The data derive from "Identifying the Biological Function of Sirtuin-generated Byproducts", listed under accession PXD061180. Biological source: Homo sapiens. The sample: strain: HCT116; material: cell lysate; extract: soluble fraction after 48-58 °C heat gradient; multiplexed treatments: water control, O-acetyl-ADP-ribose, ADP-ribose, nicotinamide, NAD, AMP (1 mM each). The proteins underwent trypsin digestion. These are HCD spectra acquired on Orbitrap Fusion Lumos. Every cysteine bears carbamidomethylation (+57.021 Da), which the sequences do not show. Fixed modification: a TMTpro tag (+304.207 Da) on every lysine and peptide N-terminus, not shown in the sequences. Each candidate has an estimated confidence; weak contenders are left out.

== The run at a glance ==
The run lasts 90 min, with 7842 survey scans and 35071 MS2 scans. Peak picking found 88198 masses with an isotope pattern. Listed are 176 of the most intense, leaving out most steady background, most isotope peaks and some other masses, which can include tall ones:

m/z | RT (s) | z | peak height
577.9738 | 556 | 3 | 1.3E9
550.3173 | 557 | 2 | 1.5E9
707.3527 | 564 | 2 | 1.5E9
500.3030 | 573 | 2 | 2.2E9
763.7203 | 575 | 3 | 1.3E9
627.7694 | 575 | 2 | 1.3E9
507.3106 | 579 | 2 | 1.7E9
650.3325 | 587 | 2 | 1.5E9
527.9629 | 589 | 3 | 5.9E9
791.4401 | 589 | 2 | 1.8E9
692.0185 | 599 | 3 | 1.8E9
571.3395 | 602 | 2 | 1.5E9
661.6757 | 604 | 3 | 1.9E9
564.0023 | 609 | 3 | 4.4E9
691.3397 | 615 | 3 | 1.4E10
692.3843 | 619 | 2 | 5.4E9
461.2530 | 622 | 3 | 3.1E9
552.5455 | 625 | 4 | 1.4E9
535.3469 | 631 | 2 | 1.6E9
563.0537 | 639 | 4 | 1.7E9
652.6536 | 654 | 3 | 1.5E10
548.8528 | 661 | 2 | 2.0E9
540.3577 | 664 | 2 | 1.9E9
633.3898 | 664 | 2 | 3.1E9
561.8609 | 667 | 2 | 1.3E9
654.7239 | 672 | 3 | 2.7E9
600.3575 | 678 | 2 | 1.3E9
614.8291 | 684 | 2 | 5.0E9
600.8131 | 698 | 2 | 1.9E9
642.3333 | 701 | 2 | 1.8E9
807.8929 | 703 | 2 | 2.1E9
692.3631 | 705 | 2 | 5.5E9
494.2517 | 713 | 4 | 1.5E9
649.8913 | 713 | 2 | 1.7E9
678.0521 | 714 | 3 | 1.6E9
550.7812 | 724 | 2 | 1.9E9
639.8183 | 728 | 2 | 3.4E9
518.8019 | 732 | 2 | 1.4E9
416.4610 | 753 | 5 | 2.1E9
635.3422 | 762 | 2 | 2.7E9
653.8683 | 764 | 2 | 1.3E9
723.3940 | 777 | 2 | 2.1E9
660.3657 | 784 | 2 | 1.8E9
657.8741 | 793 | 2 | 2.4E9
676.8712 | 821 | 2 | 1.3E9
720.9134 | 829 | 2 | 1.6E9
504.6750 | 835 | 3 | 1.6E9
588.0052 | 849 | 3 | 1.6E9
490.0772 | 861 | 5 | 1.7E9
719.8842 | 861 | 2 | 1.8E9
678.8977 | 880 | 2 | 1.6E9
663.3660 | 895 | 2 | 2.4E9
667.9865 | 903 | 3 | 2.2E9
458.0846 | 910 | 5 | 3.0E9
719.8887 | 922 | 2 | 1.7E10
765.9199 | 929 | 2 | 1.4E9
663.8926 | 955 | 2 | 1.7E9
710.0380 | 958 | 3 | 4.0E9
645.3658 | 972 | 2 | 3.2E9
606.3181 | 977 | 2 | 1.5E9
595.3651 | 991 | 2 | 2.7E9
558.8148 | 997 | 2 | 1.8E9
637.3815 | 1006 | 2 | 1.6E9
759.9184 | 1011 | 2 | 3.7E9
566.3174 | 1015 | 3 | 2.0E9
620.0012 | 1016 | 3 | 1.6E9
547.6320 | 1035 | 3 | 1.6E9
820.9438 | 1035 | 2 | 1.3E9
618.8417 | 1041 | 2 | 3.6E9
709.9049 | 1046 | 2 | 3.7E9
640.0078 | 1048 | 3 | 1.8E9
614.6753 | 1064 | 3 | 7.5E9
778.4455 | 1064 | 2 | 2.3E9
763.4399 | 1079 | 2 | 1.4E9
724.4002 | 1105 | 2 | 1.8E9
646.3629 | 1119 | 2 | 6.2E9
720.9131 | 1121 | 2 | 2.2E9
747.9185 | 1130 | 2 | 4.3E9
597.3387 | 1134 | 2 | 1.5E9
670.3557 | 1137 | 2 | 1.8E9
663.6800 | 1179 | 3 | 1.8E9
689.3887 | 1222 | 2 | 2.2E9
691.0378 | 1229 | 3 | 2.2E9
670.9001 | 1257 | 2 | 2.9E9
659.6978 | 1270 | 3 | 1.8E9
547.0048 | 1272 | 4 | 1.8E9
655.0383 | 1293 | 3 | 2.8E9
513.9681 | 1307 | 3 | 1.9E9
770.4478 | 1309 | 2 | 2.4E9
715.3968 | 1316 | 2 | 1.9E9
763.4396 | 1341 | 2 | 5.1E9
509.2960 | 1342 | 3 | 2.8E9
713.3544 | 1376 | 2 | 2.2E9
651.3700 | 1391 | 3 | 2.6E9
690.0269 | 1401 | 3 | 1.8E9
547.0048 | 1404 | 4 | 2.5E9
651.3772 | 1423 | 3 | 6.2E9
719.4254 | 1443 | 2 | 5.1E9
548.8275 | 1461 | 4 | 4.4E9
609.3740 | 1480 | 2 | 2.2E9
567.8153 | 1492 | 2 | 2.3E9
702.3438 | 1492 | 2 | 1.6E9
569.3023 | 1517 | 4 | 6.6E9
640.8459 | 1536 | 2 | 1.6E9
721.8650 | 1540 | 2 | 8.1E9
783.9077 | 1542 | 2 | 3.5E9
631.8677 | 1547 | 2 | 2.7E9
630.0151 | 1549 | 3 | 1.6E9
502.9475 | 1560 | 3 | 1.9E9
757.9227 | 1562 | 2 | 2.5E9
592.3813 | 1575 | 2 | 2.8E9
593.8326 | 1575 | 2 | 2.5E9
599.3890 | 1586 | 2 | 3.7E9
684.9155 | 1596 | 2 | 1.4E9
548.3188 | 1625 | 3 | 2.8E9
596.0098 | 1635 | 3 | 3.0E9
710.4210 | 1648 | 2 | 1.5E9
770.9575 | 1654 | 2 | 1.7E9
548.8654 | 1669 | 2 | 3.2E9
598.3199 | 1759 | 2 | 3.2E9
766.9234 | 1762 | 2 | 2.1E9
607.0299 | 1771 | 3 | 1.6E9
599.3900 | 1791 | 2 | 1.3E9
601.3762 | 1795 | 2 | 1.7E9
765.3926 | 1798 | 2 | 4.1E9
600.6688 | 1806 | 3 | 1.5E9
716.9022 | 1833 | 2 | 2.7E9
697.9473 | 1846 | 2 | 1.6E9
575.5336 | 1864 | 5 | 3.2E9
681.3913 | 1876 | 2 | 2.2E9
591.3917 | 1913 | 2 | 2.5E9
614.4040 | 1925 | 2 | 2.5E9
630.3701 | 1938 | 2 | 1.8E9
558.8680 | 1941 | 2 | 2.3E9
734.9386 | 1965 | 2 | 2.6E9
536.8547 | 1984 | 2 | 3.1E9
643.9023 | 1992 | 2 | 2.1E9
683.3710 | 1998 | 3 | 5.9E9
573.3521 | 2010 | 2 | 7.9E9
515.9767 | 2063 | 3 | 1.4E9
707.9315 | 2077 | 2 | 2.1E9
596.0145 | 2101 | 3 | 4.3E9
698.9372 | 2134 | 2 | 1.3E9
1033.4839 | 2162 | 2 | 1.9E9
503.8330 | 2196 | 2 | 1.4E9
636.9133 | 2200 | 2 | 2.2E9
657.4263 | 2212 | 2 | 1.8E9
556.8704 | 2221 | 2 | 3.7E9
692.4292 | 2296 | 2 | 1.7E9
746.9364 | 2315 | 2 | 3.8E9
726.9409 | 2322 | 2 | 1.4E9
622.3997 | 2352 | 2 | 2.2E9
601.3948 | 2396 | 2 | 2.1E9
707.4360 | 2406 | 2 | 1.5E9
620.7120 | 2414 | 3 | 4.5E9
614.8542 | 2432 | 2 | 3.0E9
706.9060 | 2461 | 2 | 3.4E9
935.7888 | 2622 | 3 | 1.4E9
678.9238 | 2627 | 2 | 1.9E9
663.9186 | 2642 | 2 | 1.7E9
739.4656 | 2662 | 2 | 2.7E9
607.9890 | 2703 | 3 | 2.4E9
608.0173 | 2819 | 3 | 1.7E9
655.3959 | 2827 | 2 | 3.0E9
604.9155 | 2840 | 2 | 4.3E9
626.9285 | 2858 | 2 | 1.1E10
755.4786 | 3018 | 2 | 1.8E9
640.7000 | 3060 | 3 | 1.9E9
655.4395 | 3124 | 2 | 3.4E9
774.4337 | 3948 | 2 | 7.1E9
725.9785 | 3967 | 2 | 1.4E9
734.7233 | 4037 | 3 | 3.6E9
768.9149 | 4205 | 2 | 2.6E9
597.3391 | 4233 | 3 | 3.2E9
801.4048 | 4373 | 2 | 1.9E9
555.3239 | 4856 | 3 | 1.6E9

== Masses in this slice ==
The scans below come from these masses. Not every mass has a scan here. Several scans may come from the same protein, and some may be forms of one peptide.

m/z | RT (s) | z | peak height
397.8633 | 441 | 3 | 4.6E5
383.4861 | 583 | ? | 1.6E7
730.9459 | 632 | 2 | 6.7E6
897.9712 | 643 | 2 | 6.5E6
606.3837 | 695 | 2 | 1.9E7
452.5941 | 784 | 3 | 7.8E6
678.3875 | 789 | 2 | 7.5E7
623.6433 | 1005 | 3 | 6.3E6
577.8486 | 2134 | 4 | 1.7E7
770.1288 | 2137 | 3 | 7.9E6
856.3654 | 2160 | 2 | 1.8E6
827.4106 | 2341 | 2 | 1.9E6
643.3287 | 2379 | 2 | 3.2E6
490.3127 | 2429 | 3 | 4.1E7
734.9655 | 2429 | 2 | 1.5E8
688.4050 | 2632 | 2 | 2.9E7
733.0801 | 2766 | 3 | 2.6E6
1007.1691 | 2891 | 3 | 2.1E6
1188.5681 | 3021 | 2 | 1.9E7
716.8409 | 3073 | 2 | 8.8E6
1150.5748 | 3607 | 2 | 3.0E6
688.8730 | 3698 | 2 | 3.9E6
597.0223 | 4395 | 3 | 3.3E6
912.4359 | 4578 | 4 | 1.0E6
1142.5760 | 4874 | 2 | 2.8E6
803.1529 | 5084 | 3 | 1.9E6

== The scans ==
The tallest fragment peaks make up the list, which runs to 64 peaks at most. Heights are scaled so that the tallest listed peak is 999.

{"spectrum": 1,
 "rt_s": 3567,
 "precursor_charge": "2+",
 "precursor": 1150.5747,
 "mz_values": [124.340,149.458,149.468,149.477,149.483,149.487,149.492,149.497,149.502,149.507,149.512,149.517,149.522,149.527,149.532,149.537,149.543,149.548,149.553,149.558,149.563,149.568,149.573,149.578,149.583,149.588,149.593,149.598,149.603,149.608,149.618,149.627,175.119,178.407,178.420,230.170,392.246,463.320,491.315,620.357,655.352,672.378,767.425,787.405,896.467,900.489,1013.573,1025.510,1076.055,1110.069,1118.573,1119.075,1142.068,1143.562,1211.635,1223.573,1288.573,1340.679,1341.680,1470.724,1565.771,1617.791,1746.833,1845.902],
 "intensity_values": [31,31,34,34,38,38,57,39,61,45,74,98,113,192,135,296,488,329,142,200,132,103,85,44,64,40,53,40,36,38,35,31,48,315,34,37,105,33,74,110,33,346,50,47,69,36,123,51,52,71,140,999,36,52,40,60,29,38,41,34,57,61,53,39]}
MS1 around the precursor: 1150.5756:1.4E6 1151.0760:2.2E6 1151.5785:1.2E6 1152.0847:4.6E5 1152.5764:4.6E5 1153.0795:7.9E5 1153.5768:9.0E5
Ion assignments: 175.119 y1, 672.378 y6, 787.405 y7, 900.489 y8, 1013.573 y9, 392.246 b1, 491.315 b2, 620.357 b3, 767.425 b4, 896.467 b5, 1025.510 b6, 655.352 y6-NH3, 1211.635 y11-CH4SO, 1340.679 y12-CH4SO, 1223.573 b8-CH4SO, 463.320 a2, 1118.573 precursor-CH4SO^2+, 1142.068 precursor-NH3^2+, 1341.680 y12-CH4SO M+1
Assignment: SVEFEEM[+15.9949]DILDQGALQR (0.99)
Source protein: UDP-glucose 4-epimerase (GALE, Q14376)

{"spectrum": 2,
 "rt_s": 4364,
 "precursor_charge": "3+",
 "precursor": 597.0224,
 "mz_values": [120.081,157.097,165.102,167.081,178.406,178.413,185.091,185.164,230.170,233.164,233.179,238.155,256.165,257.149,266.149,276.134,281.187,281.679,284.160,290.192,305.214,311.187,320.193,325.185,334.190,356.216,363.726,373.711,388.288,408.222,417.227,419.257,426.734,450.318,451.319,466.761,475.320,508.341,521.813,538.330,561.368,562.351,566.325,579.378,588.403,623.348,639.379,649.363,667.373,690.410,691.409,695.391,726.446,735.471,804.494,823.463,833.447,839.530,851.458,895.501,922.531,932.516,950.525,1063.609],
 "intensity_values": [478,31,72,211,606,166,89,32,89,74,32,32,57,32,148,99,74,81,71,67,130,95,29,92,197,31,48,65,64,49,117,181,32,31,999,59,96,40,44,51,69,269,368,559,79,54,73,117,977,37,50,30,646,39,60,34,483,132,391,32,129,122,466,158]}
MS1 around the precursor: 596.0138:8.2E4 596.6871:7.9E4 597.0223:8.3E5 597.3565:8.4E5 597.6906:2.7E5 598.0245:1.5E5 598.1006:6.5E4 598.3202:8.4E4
Ion assignments: 451.319 y1, 579.378 y2, 290.192 y2^2+, 726.446 y3, 363.726 y3^2+, 839.530 y4, 419.257 b1, 566.325 b2, 667.373 b3, 851.458 b5, 950.525 b6, 1063.609 b7, 561.368 y2-H2O, 562.351 y2-NH3, 281.679 y2-NH3^2+, 649.363 b3-H2O, 833.447 b5-H2O, 932.516 b6-H2O, 538.330 a2, 639.379 a3, 823.463 a5, 922.531 a6, 157.097 internal PS-CO, 167.081 internal PS-H2O, 185.091 internal PS, 266.149 internal PSV-H2O, 276.134 internal FQ, 284.160 internal PSV, 120.081 F immonium, 305.214 whole tag
Assignment: NFTPSVIFQK (0.99)
Source protein: AP-3 complex subunit beta-1 (AP3B1, O00203)

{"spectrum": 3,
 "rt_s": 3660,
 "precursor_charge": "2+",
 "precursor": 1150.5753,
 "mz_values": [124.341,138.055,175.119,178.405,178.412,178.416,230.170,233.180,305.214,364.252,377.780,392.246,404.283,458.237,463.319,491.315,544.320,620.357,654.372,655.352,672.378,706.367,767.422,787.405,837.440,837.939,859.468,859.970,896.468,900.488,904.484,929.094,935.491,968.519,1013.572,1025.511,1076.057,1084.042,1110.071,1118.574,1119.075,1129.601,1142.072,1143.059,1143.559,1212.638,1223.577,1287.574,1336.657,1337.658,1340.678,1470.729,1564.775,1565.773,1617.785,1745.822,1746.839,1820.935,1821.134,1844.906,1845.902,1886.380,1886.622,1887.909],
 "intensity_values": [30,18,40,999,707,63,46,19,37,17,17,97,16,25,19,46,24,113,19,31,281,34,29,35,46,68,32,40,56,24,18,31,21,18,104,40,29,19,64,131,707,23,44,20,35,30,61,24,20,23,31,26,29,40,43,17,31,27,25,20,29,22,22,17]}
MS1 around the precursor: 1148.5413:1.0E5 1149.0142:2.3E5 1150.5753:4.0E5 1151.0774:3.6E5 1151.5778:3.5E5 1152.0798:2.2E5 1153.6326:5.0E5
The same precursor as scan 1, but 2 min later. Shared peaks include that scan's b4, b5, b6, y1, y6, y7, y8 and y9.
Ion assignments: 175.119 y1, 544.320 y5, 672.378 y6, 787.405 y7, 900.488 y8, 1013.572 y9, 392.246 b1, 491.315 b2, 620.357 b3, 767.422 b4, 896.468 b5, 1025.511 b6, 1287.574 b8, 655.352 y6-NH3, 1340.678 y12-CH4SO, 1745.822 y15-CH4SO, 1844.906 y16-CH4SO, 1223.577 b8-CH4SO, 1336.657 b9-CH4SO, 1564.775 b11-CH4SO, 364.252 a1, 463.319 a2, 1118.574 precursor-CH4SO^2+, 305.214 whole tag, 1337.658 b9-CH4SO M+1, 1565.773 b11-CH4SO M+1, 1746.839 y15-CH4SO M+1, 1845.902 y16-CH4SO M+1
Assignment: SVEFEEM[+15.9949]DILDQGALQR (0.99)
Source protein: UDP-glucose 4-epimerase (GALE, Q14376)

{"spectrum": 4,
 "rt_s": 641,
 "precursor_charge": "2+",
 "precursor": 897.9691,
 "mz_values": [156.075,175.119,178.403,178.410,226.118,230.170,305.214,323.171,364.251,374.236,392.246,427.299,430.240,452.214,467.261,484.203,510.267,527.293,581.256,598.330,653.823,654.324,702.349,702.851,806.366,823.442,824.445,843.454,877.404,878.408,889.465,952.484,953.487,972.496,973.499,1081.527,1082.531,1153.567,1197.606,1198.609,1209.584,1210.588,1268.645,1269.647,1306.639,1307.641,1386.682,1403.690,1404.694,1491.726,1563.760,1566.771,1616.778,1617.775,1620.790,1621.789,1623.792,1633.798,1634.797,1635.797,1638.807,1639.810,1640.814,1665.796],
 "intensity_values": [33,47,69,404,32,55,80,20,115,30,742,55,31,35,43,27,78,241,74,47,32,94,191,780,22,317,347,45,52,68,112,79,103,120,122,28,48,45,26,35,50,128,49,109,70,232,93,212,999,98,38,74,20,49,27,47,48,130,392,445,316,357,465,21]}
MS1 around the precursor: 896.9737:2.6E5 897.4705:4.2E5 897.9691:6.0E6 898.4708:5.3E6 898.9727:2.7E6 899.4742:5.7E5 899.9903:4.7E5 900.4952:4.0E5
Ion assignments: 175.119 y1, 430.240 y4, 527.293 y5, 598.330 y6, 823.442 y8, 952.484 y9, 1081.527 y10, 1209.584 y12, 1306.639 y13, 653.823 y13^2+, 1403.690 y14, 702.349 y14^2+, 392.246 b1, 843.454 b6, 972.496 b7, 1197.606 b9, 1268.645 b10, 510.267 y5-NH3, 364.251 a1, 226.118 internal PGA, 323.171 internal PPGA, 452.214 internal PPGAE, 484.203 internal EEPQ, 581.256 internal PPGAEE, 305.214 whole tag, 973.499 b7 M+1, 1198.609 b9 M+1
Assignment: SPPGAEEPQAPPASR (0.99)
Source protein: Reticulophagy regulator 3 (RETREG3, Q86VR2)

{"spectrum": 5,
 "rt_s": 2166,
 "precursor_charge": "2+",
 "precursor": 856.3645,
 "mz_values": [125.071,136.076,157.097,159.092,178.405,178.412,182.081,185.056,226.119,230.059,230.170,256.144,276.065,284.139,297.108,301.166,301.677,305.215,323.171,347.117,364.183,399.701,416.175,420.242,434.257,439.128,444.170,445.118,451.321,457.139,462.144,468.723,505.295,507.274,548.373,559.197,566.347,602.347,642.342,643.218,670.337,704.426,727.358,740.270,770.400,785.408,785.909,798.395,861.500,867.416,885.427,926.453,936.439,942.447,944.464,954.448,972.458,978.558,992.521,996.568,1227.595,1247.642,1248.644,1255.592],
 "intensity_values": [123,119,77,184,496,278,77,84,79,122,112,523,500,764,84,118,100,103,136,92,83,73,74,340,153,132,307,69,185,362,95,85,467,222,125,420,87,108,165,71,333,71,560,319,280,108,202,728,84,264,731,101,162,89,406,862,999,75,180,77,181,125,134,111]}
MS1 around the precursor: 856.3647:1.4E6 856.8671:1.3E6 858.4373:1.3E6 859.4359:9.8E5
Ion assignments: 182.081 y1, 297.108 y2, 457.139 y3, 643.218 y4, 740.270 y5, 420.242 b1, 507.274 b2, 670.337 b3, 727.358 b4, 798.395 b5, 885.427 b6, 972.458 b7, 1255.592 b9, 439.128 y3-H2O, 867.416 b6-H2O, 954.448 b7-H2O, 642.342 a3, 770.400 a5, 944.464 a7, 1227.595 a9, 256.144 internal PW-CO, 276.065 internal CD, 284.139 internal PW, 347.117 internal WC, 444.170 internal PWC, 462.144 internal WCD, 559.197 internal PWCD, 136.076 Y immonium, 159.092 W immonium, 305.215 whole tag
Assignment: DSYGASSPWCDY (0.99)
Source protein: Glycogen debranching enzyme (AGL, P35573)

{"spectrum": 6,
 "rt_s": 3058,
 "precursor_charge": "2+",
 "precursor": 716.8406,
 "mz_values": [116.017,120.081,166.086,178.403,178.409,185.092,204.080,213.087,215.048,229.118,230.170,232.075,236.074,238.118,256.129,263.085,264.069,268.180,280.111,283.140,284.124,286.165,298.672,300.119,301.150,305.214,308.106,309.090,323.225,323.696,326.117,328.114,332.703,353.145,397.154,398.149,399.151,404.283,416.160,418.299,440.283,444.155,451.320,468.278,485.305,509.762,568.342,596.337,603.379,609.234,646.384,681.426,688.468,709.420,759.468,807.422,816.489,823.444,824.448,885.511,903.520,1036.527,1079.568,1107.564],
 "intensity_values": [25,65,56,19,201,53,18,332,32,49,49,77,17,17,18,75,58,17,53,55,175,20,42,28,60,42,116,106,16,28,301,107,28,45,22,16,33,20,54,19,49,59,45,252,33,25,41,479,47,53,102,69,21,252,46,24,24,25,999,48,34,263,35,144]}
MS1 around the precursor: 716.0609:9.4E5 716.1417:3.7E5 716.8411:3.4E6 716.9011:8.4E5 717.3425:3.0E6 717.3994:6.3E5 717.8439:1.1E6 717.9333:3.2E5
Ion assignments: 166.086 y1, 326.117 y2, 397.154 y3, 609.234 y5, 468.278 b1, 596.337 b2, 709.420 b3, 824.448 b4, 1036.527 b6, 1107.564 b7, 308.106 y2-H2O, 807.422 b4-NH3, 440.283 a1, 568.342 a2, 681.426 a3, 1079.568 a7, 185.092 internal DP-CO, 204.080 internal AC-CO, 213.087 internal DP, 229.118 internal ID, 232.075 internal AC, 284.124 internal PDA, 328.114 internal DPD, 399.151 internal DPDA, 444.155 internal PDAC, 120.081 F immonium, 305.214 whole tag
Assignment: YQIDPDACF (0.99)
Source protein: Non-selective voltage-gated ion channel VDAC1 (VDAC1, P21796)

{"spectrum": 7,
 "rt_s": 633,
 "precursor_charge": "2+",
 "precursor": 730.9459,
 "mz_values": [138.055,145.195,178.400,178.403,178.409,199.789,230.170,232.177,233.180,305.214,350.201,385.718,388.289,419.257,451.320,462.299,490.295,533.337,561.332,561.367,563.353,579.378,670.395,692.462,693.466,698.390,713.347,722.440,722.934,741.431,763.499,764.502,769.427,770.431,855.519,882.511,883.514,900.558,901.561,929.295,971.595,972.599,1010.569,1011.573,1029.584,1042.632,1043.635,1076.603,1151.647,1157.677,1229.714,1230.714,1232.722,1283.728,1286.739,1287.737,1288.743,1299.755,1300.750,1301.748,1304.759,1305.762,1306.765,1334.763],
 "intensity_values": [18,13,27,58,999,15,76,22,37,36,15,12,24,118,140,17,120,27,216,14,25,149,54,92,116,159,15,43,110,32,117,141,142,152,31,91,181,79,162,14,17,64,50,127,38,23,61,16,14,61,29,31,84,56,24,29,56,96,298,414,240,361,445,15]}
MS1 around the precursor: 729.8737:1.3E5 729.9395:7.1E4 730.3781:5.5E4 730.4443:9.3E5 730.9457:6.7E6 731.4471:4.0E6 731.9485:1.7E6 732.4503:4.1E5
Ion assignments: 451.320 y1, 579.378 y2, 692.462 y3, 763.499 y4, 900.558 y5, 971.595 y6, 1042.632 y7, 419.257 b1, 490.295 b2, 561.332 b3, 698.390 b4, 769.427 b5, 882.511 b6, 1010.569 b7, 561.367 y2-H2O, 462.299 a2, 533.337 a3, 670.395 a4, 741.431 a5, 305.214 whole tag
Assignment: NAAHAIQK (0.99)
Source protein: AP-3 complex subunit beta-1 (AP3B1, O00203)

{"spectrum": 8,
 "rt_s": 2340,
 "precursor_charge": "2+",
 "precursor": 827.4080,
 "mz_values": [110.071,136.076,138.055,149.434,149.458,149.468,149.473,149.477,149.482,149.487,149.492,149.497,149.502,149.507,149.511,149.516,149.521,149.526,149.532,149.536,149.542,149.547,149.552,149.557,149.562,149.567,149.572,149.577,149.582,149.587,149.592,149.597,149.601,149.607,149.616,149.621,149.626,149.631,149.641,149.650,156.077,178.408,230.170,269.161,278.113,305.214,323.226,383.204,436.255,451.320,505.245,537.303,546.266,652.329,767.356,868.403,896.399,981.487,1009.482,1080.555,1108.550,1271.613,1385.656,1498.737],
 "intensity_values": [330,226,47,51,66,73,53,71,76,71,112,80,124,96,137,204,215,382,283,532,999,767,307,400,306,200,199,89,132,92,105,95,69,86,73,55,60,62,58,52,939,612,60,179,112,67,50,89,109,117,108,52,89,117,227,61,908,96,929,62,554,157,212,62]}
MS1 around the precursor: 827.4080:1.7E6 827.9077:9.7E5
Ion assignments: 156.077 y1, 269.161 y2, 383.204 y3, 546.266 y4, 436.255 b1, 537.303 b2, 652.329 b3, 767.356 b4, 896.399 b5, 1009.482 b6, 1108.550 b7, 1271.613 b8, 1385.656 b9, 1498.737 b10, 868.403 a5, 981.487 a6, 1080.555 a7, 110.071 H immonium, 136.076 Y immonium, 305.214 whole tag
Assignment: MTDDELVYNIH (0.99)
Source protein: Large ribosomal subunit protein uL1 (RPL10A, P62906)

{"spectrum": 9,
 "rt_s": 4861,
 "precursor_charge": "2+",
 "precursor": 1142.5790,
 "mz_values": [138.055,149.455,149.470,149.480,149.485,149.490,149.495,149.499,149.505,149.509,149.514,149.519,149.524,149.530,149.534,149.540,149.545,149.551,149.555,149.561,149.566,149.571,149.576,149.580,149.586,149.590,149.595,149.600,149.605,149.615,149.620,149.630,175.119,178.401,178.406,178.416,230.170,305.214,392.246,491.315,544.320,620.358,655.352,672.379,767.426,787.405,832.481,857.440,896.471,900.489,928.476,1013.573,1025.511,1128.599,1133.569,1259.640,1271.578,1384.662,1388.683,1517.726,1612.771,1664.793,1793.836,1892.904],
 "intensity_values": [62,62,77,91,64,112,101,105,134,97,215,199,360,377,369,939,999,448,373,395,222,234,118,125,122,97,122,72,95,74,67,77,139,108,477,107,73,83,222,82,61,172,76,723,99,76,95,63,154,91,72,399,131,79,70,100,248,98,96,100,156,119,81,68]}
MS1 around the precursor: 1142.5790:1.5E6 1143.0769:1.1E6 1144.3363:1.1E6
Compared with scan 1, this peptide measures about 15.99 Da lighter. Shared peaks include scan 1's b4, b5, b6, y1, y6, y7, y8 and y9.
Ion assignments: 175.119 y1, 544.320 y5, 672.379 y6, 787.405 y7, 900.489 y8, 1013.573 y9, 1128.599 y10, 1259.640 y11, 1388.683 y12, 1517.726 y13, 1664.793 y14, 1793.836 y15, 1892.904 y16, 392.246 b1, 491.315 b2, 620.358 b3, 767.426 b4, 896.471 b5, 1025.511 b6, 1271.578 b8, 1384.662 b9, 1612.771 b11, 655.352 y6-NH3, 1133.569 precursor-H2O^2+, 305.214 whole tag
Assignment: SVEFEEMDILDQGALQR (0.99)
Source protein: UDP-glucose 4-epimerase (GALE, Q14376)

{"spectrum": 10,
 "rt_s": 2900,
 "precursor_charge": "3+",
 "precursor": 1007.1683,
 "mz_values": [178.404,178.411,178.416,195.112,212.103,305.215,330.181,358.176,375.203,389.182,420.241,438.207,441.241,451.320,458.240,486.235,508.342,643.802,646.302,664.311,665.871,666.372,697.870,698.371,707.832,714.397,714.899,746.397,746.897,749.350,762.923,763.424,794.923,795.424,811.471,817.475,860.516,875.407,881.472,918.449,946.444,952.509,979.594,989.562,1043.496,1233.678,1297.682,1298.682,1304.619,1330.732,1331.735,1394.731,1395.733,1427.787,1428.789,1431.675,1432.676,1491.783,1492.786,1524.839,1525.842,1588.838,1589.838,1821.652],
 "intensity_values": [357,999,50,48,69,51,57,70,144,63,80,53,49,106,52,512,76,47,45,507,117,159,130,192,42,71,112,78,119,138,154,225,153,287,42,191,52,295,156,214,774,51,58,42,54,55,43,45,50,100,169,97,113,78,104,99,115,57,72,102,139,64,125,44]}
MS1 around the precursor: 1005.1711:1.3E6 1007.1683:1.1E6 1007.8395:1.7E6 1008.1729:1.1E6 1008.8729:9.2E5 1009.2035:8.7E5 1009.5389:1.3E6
Ion assignments: 451.320 y1, 508.342 y2, 881.472 y5, 441.241 y5^2+, 952.509 y6, 1297.682 y9, 1394.731 y10, 697.870 y10^2+, 1491.783 y11, 746.397 y11^2+, 1588.838 y12, 794.923 y12^2+, 420.241 b1, 664.311 b3, 875.407 b5, 946.444 b6, 1043.496 b7, 1431.675 b10, 817.475 y5-CH4SO, 989.562 y7-CH4SO, 1233.678 y9-CH4SO, 1330.732 y10-CH4SO, 665.871 y10-CH4SO^2+, 1427.787 y11-CH4SO, 714.397 y11-CH4SO^2+, 1524.839 y12-CH4SO, 762.923 y12-CH4SO^2+, 646.302 b3-H2O, 918.449 a6, 358.176 internal PPY, 389.182 internal PYQ, 486.235 internal PPYQ, 305.215 whole tag, 666.372 y10-CH4SO^2+ M+1, 698.371 y10^2+ M+1, 714.899 y11-CH4SO^2+ M+1, 746.897 y11^2+ M+1, 763.424 y12-CH4SO^2+ M+1, 795.424 y12^2+ M+1, 1298.682 y9 M+1, 1395.733 y10 M+1, 1428.789 y11-CH4SO M+1, 1432.676 b10 M+1, 1492.786 y11 M+1, 1525.842 y12-CH4SO M+1
Assignment: DEDPNAPPYQPPPPFTAPM[+15.9949]EGK (0.99)
Source protein: Dystroglycan 1 (DAG1, Q14118)

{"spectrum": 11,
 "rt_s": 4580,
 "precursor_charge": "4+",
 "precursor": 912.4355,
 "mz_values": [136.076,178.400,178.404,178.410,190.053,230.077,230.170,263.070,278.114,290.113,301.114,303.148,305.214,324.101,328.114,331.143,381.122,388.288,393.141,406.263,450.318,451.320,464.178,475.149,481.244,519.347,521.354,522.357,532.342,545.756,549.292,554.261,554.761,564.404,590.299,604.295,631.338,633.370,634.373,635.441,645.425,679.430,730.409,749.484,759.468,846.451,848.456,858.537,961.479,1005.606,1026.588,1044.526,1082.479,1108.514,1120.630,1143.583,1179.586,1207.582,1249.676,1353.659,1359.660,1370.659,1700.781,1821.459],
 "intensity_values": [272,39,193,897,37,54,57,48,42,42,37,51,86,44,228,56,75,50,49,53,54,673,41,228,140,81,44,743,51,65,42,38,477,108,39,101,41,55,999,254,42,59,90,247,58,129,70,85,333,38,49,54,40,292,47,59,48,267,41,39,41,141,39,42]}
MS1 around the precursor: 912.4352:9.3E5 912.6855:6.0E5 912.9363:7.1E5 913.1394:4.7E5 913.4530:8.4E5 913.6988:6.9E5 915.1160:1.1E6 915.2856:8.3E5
Ion assignments: 451.320 y1, 522.357 y2, 635.441 y3, 749.484 y4, 1026.588 y6, 406.263 b1, 519.347 b2, 634.373 b3, 846.451 b5, 961.479 b6, 1108.514 b7, 1207.582 b8, 1700.781 b12, 1353.659 y9-NH3, 1143.583 b8-CH4SO, 1179.586 a8, 230.077 internal DN, 263.070 internal DM[+15.9949], 278.114 internal NY, 301.114 internal DNA, 324.101 internal YC, 328.114 internal DPD, 331.143 internal CGI, 381.122 internal YCG, 393.141 internal YDN, 464.178 internal YDNA, 475.149 internal PDDM[+15.9949], 136.076 Y immonium, 305.214 whole tag
Assignment: TLDPDDM[+15.9949]VYCGIYDNALDNDNYNLAK (0.99)
Source protein: Glycogen debranching enzyme (AGL, P35573)

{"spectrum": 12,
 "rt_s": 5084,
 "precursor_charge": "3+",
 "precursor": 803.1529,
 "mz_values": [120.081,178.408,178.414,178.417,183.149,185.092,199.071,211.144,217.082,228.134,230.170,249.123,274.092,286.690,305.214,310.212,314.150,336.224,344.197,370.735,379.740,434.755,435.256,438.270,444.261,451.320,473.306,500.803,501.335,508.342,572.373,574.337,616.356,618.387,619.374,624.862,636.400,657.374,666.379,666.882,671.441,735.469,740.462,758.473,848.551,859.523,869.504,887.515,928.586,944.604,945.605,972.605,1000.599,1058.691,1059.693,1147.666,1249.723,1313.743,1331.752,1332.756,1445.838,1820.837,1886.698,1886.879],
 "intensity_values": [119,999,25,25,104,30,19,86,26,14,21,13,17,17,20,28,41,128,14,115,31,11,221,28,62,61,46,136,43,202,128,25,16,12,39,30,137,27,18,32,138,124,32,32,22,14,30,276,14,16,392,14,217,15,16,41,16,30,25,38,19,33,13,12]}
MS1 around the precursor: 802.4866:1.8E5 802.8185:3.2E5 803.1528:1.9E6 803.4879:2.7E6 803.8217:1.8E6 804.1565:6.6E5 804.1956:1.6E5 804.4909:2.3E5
Ion assignments: 451.320 y1, 508.342 y2, 636.400 y3, 735.469 y4, 848.551 y5, 945.605 y6, 473.306 y6^2+, 1058.691 y7, 501.335 b2, 572.373 b3, 671.441 b4, 758.473 b5, 887.515 b6, 1000.599 b7, 1147.666 b8, 618.387 y3-H2O, 619.374 y3-NH3, 928.586 y6-NH3, 740.462 b5-H2O, 869.504 b6-H2O, 1331.752 b10-H2O, 859.523 a6, 972.605 a7, 183.149 internal LP-CO, 199.071 internal SE-H2O, 211.144 internal LP, 217.082 internal SE, 228.134 internal VQ, 249.123 internal FT, 310.212 internal PIV, 438.270 internal PIVQ, 120.081 F immonium, 305.214 whole tag, 1059.693 y7 M+1, 1332.756 b10-H2O M+1
Assignment: PVAVSELFTTLPIVQGK (0.99)
Source protein: Ribonuclease P protein subunit p30 (RPP30, P78346)

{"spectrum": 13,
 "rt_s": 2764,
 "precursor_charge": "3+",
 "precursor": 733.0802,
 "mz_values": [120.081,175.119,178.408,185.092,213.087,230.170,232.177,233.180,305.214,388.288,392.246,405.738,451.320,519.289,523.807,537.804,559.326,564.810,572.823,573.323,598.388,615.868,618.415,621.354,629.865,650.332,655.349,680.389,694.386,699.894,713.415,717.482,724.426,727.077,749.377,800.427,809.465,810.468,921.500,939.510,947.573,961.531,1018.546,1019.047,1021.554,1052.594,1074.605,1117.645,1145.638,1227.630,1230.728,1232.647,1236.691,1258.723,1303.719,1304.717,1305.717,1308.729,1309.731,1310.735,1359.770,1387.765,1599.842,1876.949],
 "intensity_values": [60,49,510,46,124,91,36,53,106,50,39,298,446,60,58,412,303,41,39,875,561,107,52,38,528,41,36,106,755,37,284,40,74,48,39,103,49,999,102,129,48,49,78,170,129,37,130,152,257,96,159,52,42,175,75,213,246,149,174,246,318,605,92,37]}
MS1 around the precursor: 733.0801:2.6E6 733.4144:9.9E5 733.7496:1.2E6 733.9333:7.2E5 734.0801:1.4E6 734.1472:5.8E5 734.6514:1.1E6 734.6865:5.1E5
Ion assignments: 451.320 y1, 598.388 y2, 713.415 y3, 810.468 y4, 405.738 y4^2+, 939.510 y5, 1052.594 y6, 1074.605 b7, 537.804 b7^2+, 1145.638 b8, 573.323 b8^2+, 1258.723 b9, 629.865 b9^2+, 1387.765 b10, 694.386 b10^2+, 1599.842 b12, 800.427 b12^2+, 921.500 y5-H2O, 564.810 b8-NH3^2+, 621.354 b9-NH3^2+, 1117.645 a8, 1230.728 a9, 1359.770 a10, 727.077 precursor-H2O^3+, 185.092 internal PD-CO, 213.087 internal PD, 120.081 F immonium, 305.214 whole tag
Assignment: PRPAFSNALEPDFK (0.99)
Source protein: Dystroglycan 1 (DAG1, Q14118)

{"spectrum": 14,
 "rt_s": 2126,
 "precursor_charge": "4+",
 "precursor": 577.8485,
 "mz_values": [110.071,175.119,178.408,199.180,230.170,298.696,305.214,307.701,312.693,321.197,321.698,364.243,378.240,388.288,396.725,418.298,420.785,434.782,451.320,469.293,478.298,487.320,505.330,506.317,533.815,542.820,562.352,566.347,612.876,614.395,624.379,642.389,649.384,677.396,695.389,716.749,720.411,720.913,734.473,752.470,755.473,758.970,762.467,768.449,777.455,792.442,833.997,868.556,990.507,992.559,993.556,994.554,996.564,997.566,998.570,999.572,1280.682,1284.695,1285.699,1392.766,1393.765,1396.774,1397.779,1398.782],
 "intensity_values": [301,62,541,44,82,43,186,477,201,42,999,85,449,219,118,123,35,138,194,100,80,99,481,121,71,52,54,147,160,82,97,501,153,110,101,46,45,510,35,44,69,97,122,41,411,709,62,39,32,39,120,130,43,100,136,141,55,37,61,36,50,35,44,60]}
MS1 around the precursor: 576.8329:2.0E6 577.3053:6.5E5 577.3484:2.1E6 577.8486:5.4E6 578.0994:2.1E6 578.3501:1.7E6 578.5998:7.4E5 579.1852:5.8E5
Ion assignments: 451.320 y1, 566.347 y2, 695.389 y3, 792.442 y4, 396.725 y4^2+, 612.876 y5^2+, 677.396 y6^2+, 720.913 y7^2+, 777.455 y8^2+, 833.997 y9^2+, 418.298 b1, 505.330 b2, 642.389 b3, 321.698 b3^2+, 755.473 b4, 378.240 b4^2+, 868.556 b5, 434.782 b5^2+, 478.298 b6^2+, 542.820 b7^2+, 758.970 b8^2+, 506.317 b8^3+, 768.449 y8-H2O^2+, 487.320 b2-H2O, 624.379 b3-H2O, 312.693 b3-H2O^2+, 469.293 b6-H2O^2+, 533.815 b7-H2O^2+, 614.395 a3, 562.352 internal EK, 649.384 internal SEK, 762.467 internal LSEK, 110.071 H immonium, 305.214 whole tag
Assignment: LSHLLSEKPEDK (0.99)
Source protein: FAST kinase domain-containing protein 4 (TBRG4, Q969Z0)

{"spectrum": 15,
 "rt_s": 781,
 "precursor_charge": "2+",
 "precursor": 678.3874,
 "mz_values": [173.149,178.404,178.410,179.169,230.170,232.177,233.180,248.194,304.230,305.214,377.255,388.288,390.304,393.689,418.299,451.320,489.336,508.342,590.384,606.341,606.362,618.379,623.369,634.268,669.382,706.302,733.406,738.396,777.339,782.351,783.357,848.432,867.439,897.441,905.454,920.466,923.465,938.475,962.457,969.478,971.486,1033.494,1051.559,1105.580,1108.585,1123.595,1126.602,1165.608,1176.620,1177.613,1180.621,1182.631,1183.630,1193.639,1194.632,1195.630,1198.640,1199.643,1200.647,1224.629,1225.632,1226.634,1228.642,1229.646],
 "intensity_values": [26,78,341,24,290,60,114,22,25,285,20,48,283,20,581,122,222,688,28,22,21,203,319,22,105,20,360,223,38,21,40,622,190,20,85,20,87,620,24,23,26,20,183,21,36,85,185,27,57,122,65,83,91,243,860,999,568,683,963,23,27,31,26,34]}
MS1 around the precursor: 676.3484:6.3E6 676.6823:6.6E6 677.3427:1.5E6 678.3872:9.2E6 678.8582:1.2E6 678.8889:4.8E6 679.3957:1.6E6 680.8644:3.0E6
Ion assignments: 451.320 y1, 508.342 y2, 623.369 y3, 738.396 y4, 867.439 y5, 938.475 y6, 418.299 b1, 489.336 b2, 618.379 b3, 733.406 b4, 848.432 b5, 905.454 b6, 606.341 y3-NH3, 920.466 y6-H2O, 390.304 a1, 590.384 a3, 669.382 precursor-H2O^2+, 305.214 whole tag
Assignment: IAEDDGK (0.99)
Source protein: Dystroglycan 1 (DAG1, Q14118)

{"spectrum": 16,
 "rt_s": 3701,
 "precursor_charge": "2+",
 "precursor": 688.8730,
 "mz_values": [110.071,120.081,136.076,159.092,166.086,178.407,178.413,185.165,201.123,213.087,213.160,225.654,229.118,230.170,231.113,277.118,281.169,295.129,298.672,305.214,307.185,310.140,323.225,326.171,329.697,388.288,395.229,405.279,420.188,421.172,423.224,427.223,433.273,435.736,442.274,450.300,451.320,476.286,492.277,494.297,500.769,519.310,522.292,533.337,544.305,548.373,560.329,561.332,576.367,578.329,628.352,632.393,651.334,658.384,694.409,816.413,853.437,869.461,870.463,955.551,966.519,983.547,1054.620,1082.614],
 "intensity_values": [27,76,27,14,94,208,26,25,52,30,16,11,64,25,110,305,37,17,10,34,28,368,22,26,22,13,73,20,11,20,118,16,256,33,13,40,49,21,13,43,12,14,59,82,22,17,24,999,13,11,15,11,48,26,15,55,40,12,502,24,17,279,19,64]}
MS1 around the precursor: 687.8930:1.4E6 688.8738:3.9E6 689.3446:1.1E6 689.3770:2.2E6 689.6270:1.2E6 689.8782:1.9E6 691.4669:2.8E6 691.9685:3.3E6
Ion assignments: 166.086 y1, 295.129 y2, 816.413 y7, 433.273 b1, 561.332 b2, 658.384 b3, 870.463 b5, 983.547 b6, 1082.614 b7, 277.118 y2-H2O, 544.305 b2-NH3, 853.437 b5-NH3, 966.519 b6-NH3, 405.279 a1, 533.337 a2, 955.551 a6, 1054.620 a7, 185.165 internal LV-CO, 201.123 internal DL-CO, 213.087 internal PD, 213.160 internal LV, 229.118 internal DL, 310.140 internal PPD, 326.171 internal PDL, 423.224 internal PPDL, 522.292 internal PPDLV, 651.334 internal PPDLVE, 120.081 F immonium, 305.214 whole tag
Assignment: QQPPDLVEF (0.99)
Source protein: cAMP-dependent protein kinase type II-alpha regulatory subunit (PRKAR2A, P13861)

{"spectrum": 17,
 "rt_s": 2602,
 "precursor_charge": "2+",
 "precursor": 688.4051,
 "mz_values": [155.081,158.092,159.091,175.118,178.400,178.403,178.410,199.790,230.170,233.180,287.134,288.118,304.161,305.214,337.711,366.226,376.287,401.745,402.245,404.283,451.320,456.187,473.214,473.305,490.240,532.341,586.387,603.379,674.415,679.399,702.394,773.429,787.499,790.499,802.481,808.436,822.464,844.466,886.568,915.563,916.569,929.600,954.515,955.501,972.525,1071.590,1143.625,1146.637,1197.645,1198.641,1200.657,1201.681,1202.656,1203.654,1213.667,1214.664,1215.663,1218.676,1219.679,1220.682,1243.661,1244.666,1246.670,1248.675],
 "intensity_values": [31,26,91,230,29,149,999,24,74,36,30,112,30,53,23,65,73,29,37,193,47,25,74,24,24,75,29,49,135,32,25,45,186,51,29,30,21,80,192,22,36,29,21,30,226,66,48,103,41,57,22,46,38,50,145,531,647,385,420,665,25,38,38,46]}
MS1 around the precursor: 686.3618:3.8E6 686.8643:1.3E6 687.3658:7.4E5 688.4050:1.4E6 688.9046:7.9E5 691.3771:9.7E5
Ion assignments: 175.118 y1, 304.161 y2, 490.240 y3, 702.394 y5, 773.429 y6, 844.466 y7, 972.525 y8, 404.283 b1, 532.341 b2, 603.379 b3, 674.415 b4, 787.499 b5, 886.568 b6, 1201.681 b8, 158.092 y1-NH3, 287.134 y2-NH3, 473.214 y3-NH3, 954.515 y8-H2O, 955.501 y8-NH3, 376.287 a1, 679.399 precursor-H2O^2+, 159.091 W immonium, 305.214 whole tag
Assignment: VQAALVWER (0.99)
Source protein: Reticulophagy regulator 3 (RETREG3, Q86VR2)

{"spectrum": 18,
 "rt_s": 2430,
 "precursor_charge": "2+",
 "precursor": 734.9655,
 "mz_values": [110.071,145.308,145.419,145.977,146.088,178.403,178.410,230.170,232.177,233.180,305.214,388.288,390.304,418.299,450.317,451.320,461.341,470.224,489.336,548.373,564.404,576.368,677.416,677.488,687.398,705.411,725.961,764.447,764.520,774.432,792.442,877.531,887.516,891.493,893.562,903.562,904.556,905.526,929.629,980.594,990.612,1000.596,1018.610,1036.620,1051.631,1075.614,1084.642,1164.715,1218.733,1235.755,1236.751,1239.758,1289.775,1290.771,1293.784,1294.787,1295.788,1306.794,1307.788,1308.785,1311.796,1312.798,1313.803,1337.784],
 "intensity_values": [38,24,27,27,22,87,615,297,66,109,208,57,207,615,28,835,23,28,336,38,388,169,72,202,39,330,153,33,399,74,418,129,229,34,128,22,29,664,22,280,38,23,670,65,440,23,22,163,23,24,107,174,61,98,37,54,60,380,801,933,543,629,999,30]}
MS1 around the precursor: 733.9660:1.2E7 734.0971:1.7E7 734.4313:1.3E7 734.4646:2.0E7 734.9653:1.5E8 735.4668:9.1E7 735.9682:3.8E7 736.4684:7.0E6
Ion assignments: 451.320 y1, 564.404 y2, 677.488 y3, 764.520 y4, 893.562 y5, 980.594 y6, 1051.631 y7, 418.299 b1, 489.336 b2, 576.368 b3, 705.411 b4, 792.442 b5, 905.526 b6, 1018.610 b7, 687.398 b4-H2O, 774.432 b5-H2O, 887.516 b6-H2O, 1000.596 b7-H2O, 390.304 a1, 461.341 a2, 548.373 a3, 677.416 a4, 764.447 a5, 877.531 a6, 990.612 a7, 725.961 precursor-H2O^2+, 305.214 whole tag
Assignment: LASESLIK (0.99)
Source protein: Large ribosomal subunit protein uL1 (RPL10A, P62906)

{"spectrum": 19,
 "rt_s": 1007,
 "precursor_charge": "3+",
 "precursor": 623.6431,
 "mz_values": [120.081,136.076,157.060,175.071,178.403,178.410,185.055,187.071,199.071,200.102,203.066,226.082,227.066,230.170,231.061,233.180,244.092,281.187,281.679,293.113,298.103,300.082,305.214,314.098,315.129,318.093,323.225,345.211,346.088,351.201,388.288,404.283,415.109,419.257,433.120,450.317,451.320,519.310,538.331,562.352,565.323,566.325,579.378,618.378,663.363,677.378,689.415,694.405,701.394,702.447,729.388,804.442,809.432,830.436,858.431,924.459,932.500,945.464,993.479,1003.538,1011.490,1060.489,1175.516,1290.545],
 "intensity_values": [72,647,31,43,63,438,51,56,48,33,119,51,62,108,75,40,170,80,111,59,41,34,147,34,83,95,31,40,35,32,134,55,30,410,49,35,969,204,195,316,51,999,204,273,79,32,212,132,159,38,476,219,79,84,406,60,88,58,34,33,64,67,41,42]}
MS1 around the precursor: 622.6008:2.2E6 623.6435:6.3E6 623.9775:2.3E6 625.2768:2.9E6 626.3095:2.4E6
Ion assignments: 451.320 y1, 579.378 y2, 694.405 y3, 809.432 y4, 924.459 y5, 1011.490 y6, 419.257 b1, 566.325 b2, 729.388 b3, 858.431 b4, 945.464 b5, 1060.489 b6, 1175.516 b7, 1290.545 b8, 562.352 y2-NH3, 281.679 y2-NH3^2+, 677.378 y3-NH3, 993.479 y6-H2O, 538.331 a2, 701.394 a3, 830.436 a4, 175.071 internal SD-CO, 185.055 internal SD-H2O, 203.066 internal SD, 231.061 internal DD, 244.092 internal DQ, 293.113 internal YE, 300.082 internal SDD-H2O, 318.093 internal SDD, 346.088 internal DDD, 433.120 internal SDDD, 120.081 F immonium, 136.076 Y immonium, 305.214 whole tag
Assignment: NFYESDDDQK (0.99)
Source protein: AP-3 complex subunit beta-1 (AP3B1, O00203)

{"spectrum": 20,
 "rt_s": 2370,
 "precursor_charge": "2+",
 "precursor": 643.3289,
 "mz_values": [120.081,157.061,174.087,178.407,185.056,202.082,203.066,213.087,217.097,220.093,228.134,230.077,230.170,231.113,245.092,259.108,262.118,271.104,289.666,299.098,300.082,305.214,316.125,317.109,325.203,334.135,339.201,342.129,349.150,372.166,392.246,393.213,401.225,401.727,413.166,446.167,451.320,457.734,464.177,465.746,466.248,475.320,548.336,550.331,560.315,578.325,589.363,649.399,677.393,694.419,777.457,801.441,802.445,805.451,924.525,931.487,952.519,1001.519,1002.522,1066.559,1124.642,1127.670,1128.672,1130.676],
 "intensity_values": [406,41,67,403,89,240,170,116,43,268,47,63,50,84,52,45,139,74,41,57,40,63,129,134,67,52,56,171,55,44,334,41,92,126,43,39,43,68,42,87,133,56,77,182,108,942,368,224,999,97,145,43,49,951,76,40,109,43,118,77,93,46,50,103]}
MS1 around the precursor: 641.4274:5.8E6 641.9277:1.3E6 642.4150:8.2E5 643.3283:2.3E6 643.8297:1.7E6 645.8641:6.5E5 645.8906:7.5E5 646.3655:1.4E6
Ion assignments: 220.093 y2, 334.135 y3, 392.246 b1, 578.325 b2, 677.393 b3, 805.451 b4, 952.519 b5, 1066.559 b6, 202.082 y2-H2O, 203.066 y2-NH3, 316.125 y3-H2O, 317.109 y3-NH3, 464.177 y4-NH3, 560.315 b2-H2O, 550.331 a2, 649.399 a3, 777.457 a4, 924.525 a5, 228.134 internal VQ, 262.118 internal FN, 349.150 internal FNS, 120.081 F immonium, 305.214 whole tag
Assignment: SWVQFNSN (0.99)
Source protein: Dystroglycan 1 (DAG1, Q14118)

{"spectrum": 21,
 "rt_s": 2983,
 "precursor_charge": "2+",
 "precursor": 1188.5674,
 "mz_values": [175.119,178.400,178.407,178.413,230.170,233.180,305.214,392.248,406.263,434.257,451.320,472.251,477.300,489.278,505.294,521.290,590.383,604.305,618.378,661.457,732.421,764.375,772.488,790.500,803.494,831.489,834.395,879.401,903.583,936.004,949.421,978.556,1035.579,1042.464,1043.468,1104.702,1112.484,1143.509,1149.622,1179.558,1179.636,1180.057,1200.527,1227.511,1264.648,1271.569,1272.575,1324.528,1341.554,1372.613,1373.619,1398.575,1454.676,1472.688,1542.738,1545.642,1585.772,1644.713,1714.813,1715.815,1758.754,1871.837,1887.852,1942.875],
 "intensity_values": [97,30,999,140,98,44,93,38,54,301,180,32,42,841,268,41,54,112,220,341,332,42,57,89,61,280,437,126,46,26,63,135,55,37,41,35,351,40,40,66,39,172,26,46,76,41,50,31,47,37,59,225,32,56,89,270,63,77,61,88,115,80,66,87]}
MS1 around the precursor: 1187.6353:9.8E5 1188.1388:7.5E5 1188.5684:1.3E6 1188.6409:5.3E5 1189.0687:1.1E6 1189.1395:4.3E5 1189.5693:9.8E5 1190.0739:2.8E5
Ion assignments: 175.119 y1, 489.278 y5, 604.305 y6, 834.395 y8, 949.421 y9, 1112.484 y10, 1227.511 y11, 1341.554 y12, 1398.575 y13, 1545.642 y14, 1644.713 y15, 1758.754 y16, 1871.837 y17, 1942.875 y18, 434.257 b1, 505.294 b2, 618.378 b3, 732.421 b4, 831.489 b5, 978.556 b6, 1035.579 b7, 1149.622 b8, 1264.648 b9, 1542.738 b11, 1887.852 b14, 472.251 y5-NH3, 1324.528 y12-NH3, 406.263 a1, 477.300 a2, 590.383 a3, 803.494 a5, 1179.558 precursor-H2O^2+, 1180.057 precursor-NH3^2+, 305.214 whole tag
Assignment: EALNVFGNDYDTEDGTGVR (0.99)
Source protein: UDP-glucose 4-epimerase (GALE, Q14376)
Likely interfering peptide: SEGGEDYTGATVIEPLK [z=2] - 451.320 y1, 521.290 b2, 661.457 y3, 764.375 b5, 790.500 y4, 879.401 b6, 903.583 y5, 1042.464 b7, 1143.509 b8, 1200.527 b9, 1271.569 b10, 1372.613 b11

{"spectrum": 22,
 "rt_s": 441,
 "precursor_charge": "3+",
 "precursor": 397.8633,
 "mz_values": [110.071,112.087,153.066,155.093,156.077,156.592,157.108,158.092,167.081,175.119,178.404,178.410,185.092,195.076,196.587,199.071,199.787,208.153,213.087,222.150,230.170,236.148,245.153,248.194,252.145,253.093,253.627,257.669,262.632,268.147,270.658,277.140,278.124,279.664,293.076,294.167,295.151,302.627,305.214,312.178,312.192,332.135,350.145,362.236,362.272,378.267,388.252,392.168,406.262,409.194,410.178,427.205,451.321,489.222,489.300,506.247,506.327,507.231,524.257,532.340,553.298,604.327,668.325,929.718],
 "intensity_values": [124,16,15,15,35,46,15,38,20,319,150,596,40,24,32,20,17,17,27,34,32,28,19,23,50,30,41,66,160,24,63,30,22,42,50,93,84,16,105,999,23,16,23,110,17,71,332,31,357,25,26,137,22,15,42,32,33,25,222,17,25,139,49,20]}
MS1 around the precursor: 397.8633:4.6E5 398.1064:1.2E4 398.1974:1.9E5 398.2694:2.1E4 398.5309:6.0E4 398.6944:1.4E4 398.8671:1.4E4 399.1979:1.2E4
Ion assignments: 175.119 y1, 312.178 y2, 156.592 y2^2+, 427.205 y3, 524.257 y4, 262.632 y4^2+, 406.262 b1, 553.298 b2, 668.325 b3, 157.108 y1-H2O, 158.092 y1-NH3, 294.167 y2-H2O, 295.151 y2-NH3, 409.194 y3-H2O, 410.178 y3-NH3, 506.247 y4-H2O, 507.231 y4-NH3, 253.627 y4-H2O^2+, 489.300 b2-CH4SO, 604.327 b3-CH4SO, 378.267 a1, 185.092 internal DP-CO, 213.087 internal DP, 253.093 internal DH, 350.145 internal PDH, 110.071 H immonium, 112.087 R-NH3 immonium, 305.214 whole tag
Assignment: TM[+15.9949]DPDHR (0.99)
Source protein: AP-3 complex subunit beta-1 (AP3B1, O00203)

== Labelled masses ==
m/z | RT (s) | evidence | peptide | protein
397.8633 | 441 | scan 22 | TM[+15.9949]DPDHR | AP3B1
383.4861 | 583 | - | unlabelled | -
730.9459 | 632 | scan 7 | NAAHAIQK | AP3B1
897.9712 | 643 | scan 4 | SPPGAEEPQAPPASR | RETREG3
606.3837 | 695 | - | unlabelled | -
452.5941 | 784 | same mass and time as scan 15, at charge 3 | IAEDDGK | DAG1
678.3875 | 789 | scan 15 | IAEDDGK | DAG1
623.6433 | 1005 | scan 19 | NFYESDDDQK | AP3B1
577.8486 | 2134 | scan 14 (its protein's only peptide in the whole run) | LSHLLSEKPEDK | TBRG4 (rests on one peptide)
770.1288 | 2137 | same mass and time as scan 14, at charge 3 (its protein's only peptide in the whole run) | LSHLLSEKPEDK | TBRG4 (rests on one peptide)
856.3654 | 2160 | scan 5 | DSYGASSPWCDY | AGL
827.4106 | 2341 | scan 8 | MTDDELVYNIH | RPL10A
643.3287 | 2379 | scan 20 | SWVQFNSN | DAG1
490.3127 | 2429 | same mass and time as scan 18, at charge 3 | LASESLIK | RPL10A
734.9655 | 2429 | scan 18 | LASESLIK | RPL10A
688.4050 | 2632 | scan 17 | VQAALVWER | RETREG3
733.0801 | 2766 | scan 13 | PRPAFSNALEPDFK | DAG1
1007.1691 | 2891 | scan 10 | DEDPNAPPYQPPPPFTAPM[+15.9949]EGK | DAG1
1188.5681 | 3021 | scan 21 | EALNVFGNDYDTEDGTGVR | GALE
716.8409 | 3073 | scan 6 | YQIDPDACF | VDAC1
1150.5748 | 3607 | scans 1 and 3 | SVEFEEM[+15.9949]DILDQGALQR | GALE
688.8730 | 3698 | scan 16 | QQPPDLVEF | PRKAR2A
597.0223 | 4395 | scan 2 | NFTPSVIFQK | AP3B1
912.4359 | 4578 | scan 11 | TLDPDDM[+15.9949]VYCGIYDNALDNDNYNLAK | AGL
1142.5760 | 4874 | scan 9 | SVEFEEMDILDQGALQR | GALE
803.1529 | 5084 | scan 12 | PVAVSELFTTLPIVQGK | RPP30

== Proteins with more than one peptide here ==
- Scans 1, 3, 9 and 21: 2 peptides of UDP-glucose 4-epimerase (GALE, Q14376). These scans cover residues 59-75 and 221-239 of its 348 residues.
- Scans 2, 7, 19 and 22: 4 peptides of AP-3 complex subunit beta-1 (AP3B1, O00203). These scans cover residues 169-176, 272-281, 292-298 and 1016-1025 of its 1094 residues.
- Scans 4 and 17: 2 peptides of Reticulophagy regulator 3 (RETREG3, Q86VR2). These scans cover residues 56-64 and 360-374 of its 466 residues.
- Scans 5 and 11: 2 peptides of Glycogen debranching enzyme (AGL, P35573). These scans cover residues 1364-1375 and 1416-1441 of its 1532 residues.
- Scans 8 and 18: 2 peptides of Large ribosomal subunit protein uL1 (RPL10A, P62906). These scans cover residues 111-118 and 174-184 of its 217 residues.
- Scans 10, 13, 15 and 20: 4 peptides of Dystroglycan 1 (DAG1, Q14118). These scans cover residues 550-557, 681-701 and 855-876 of its 895 residues.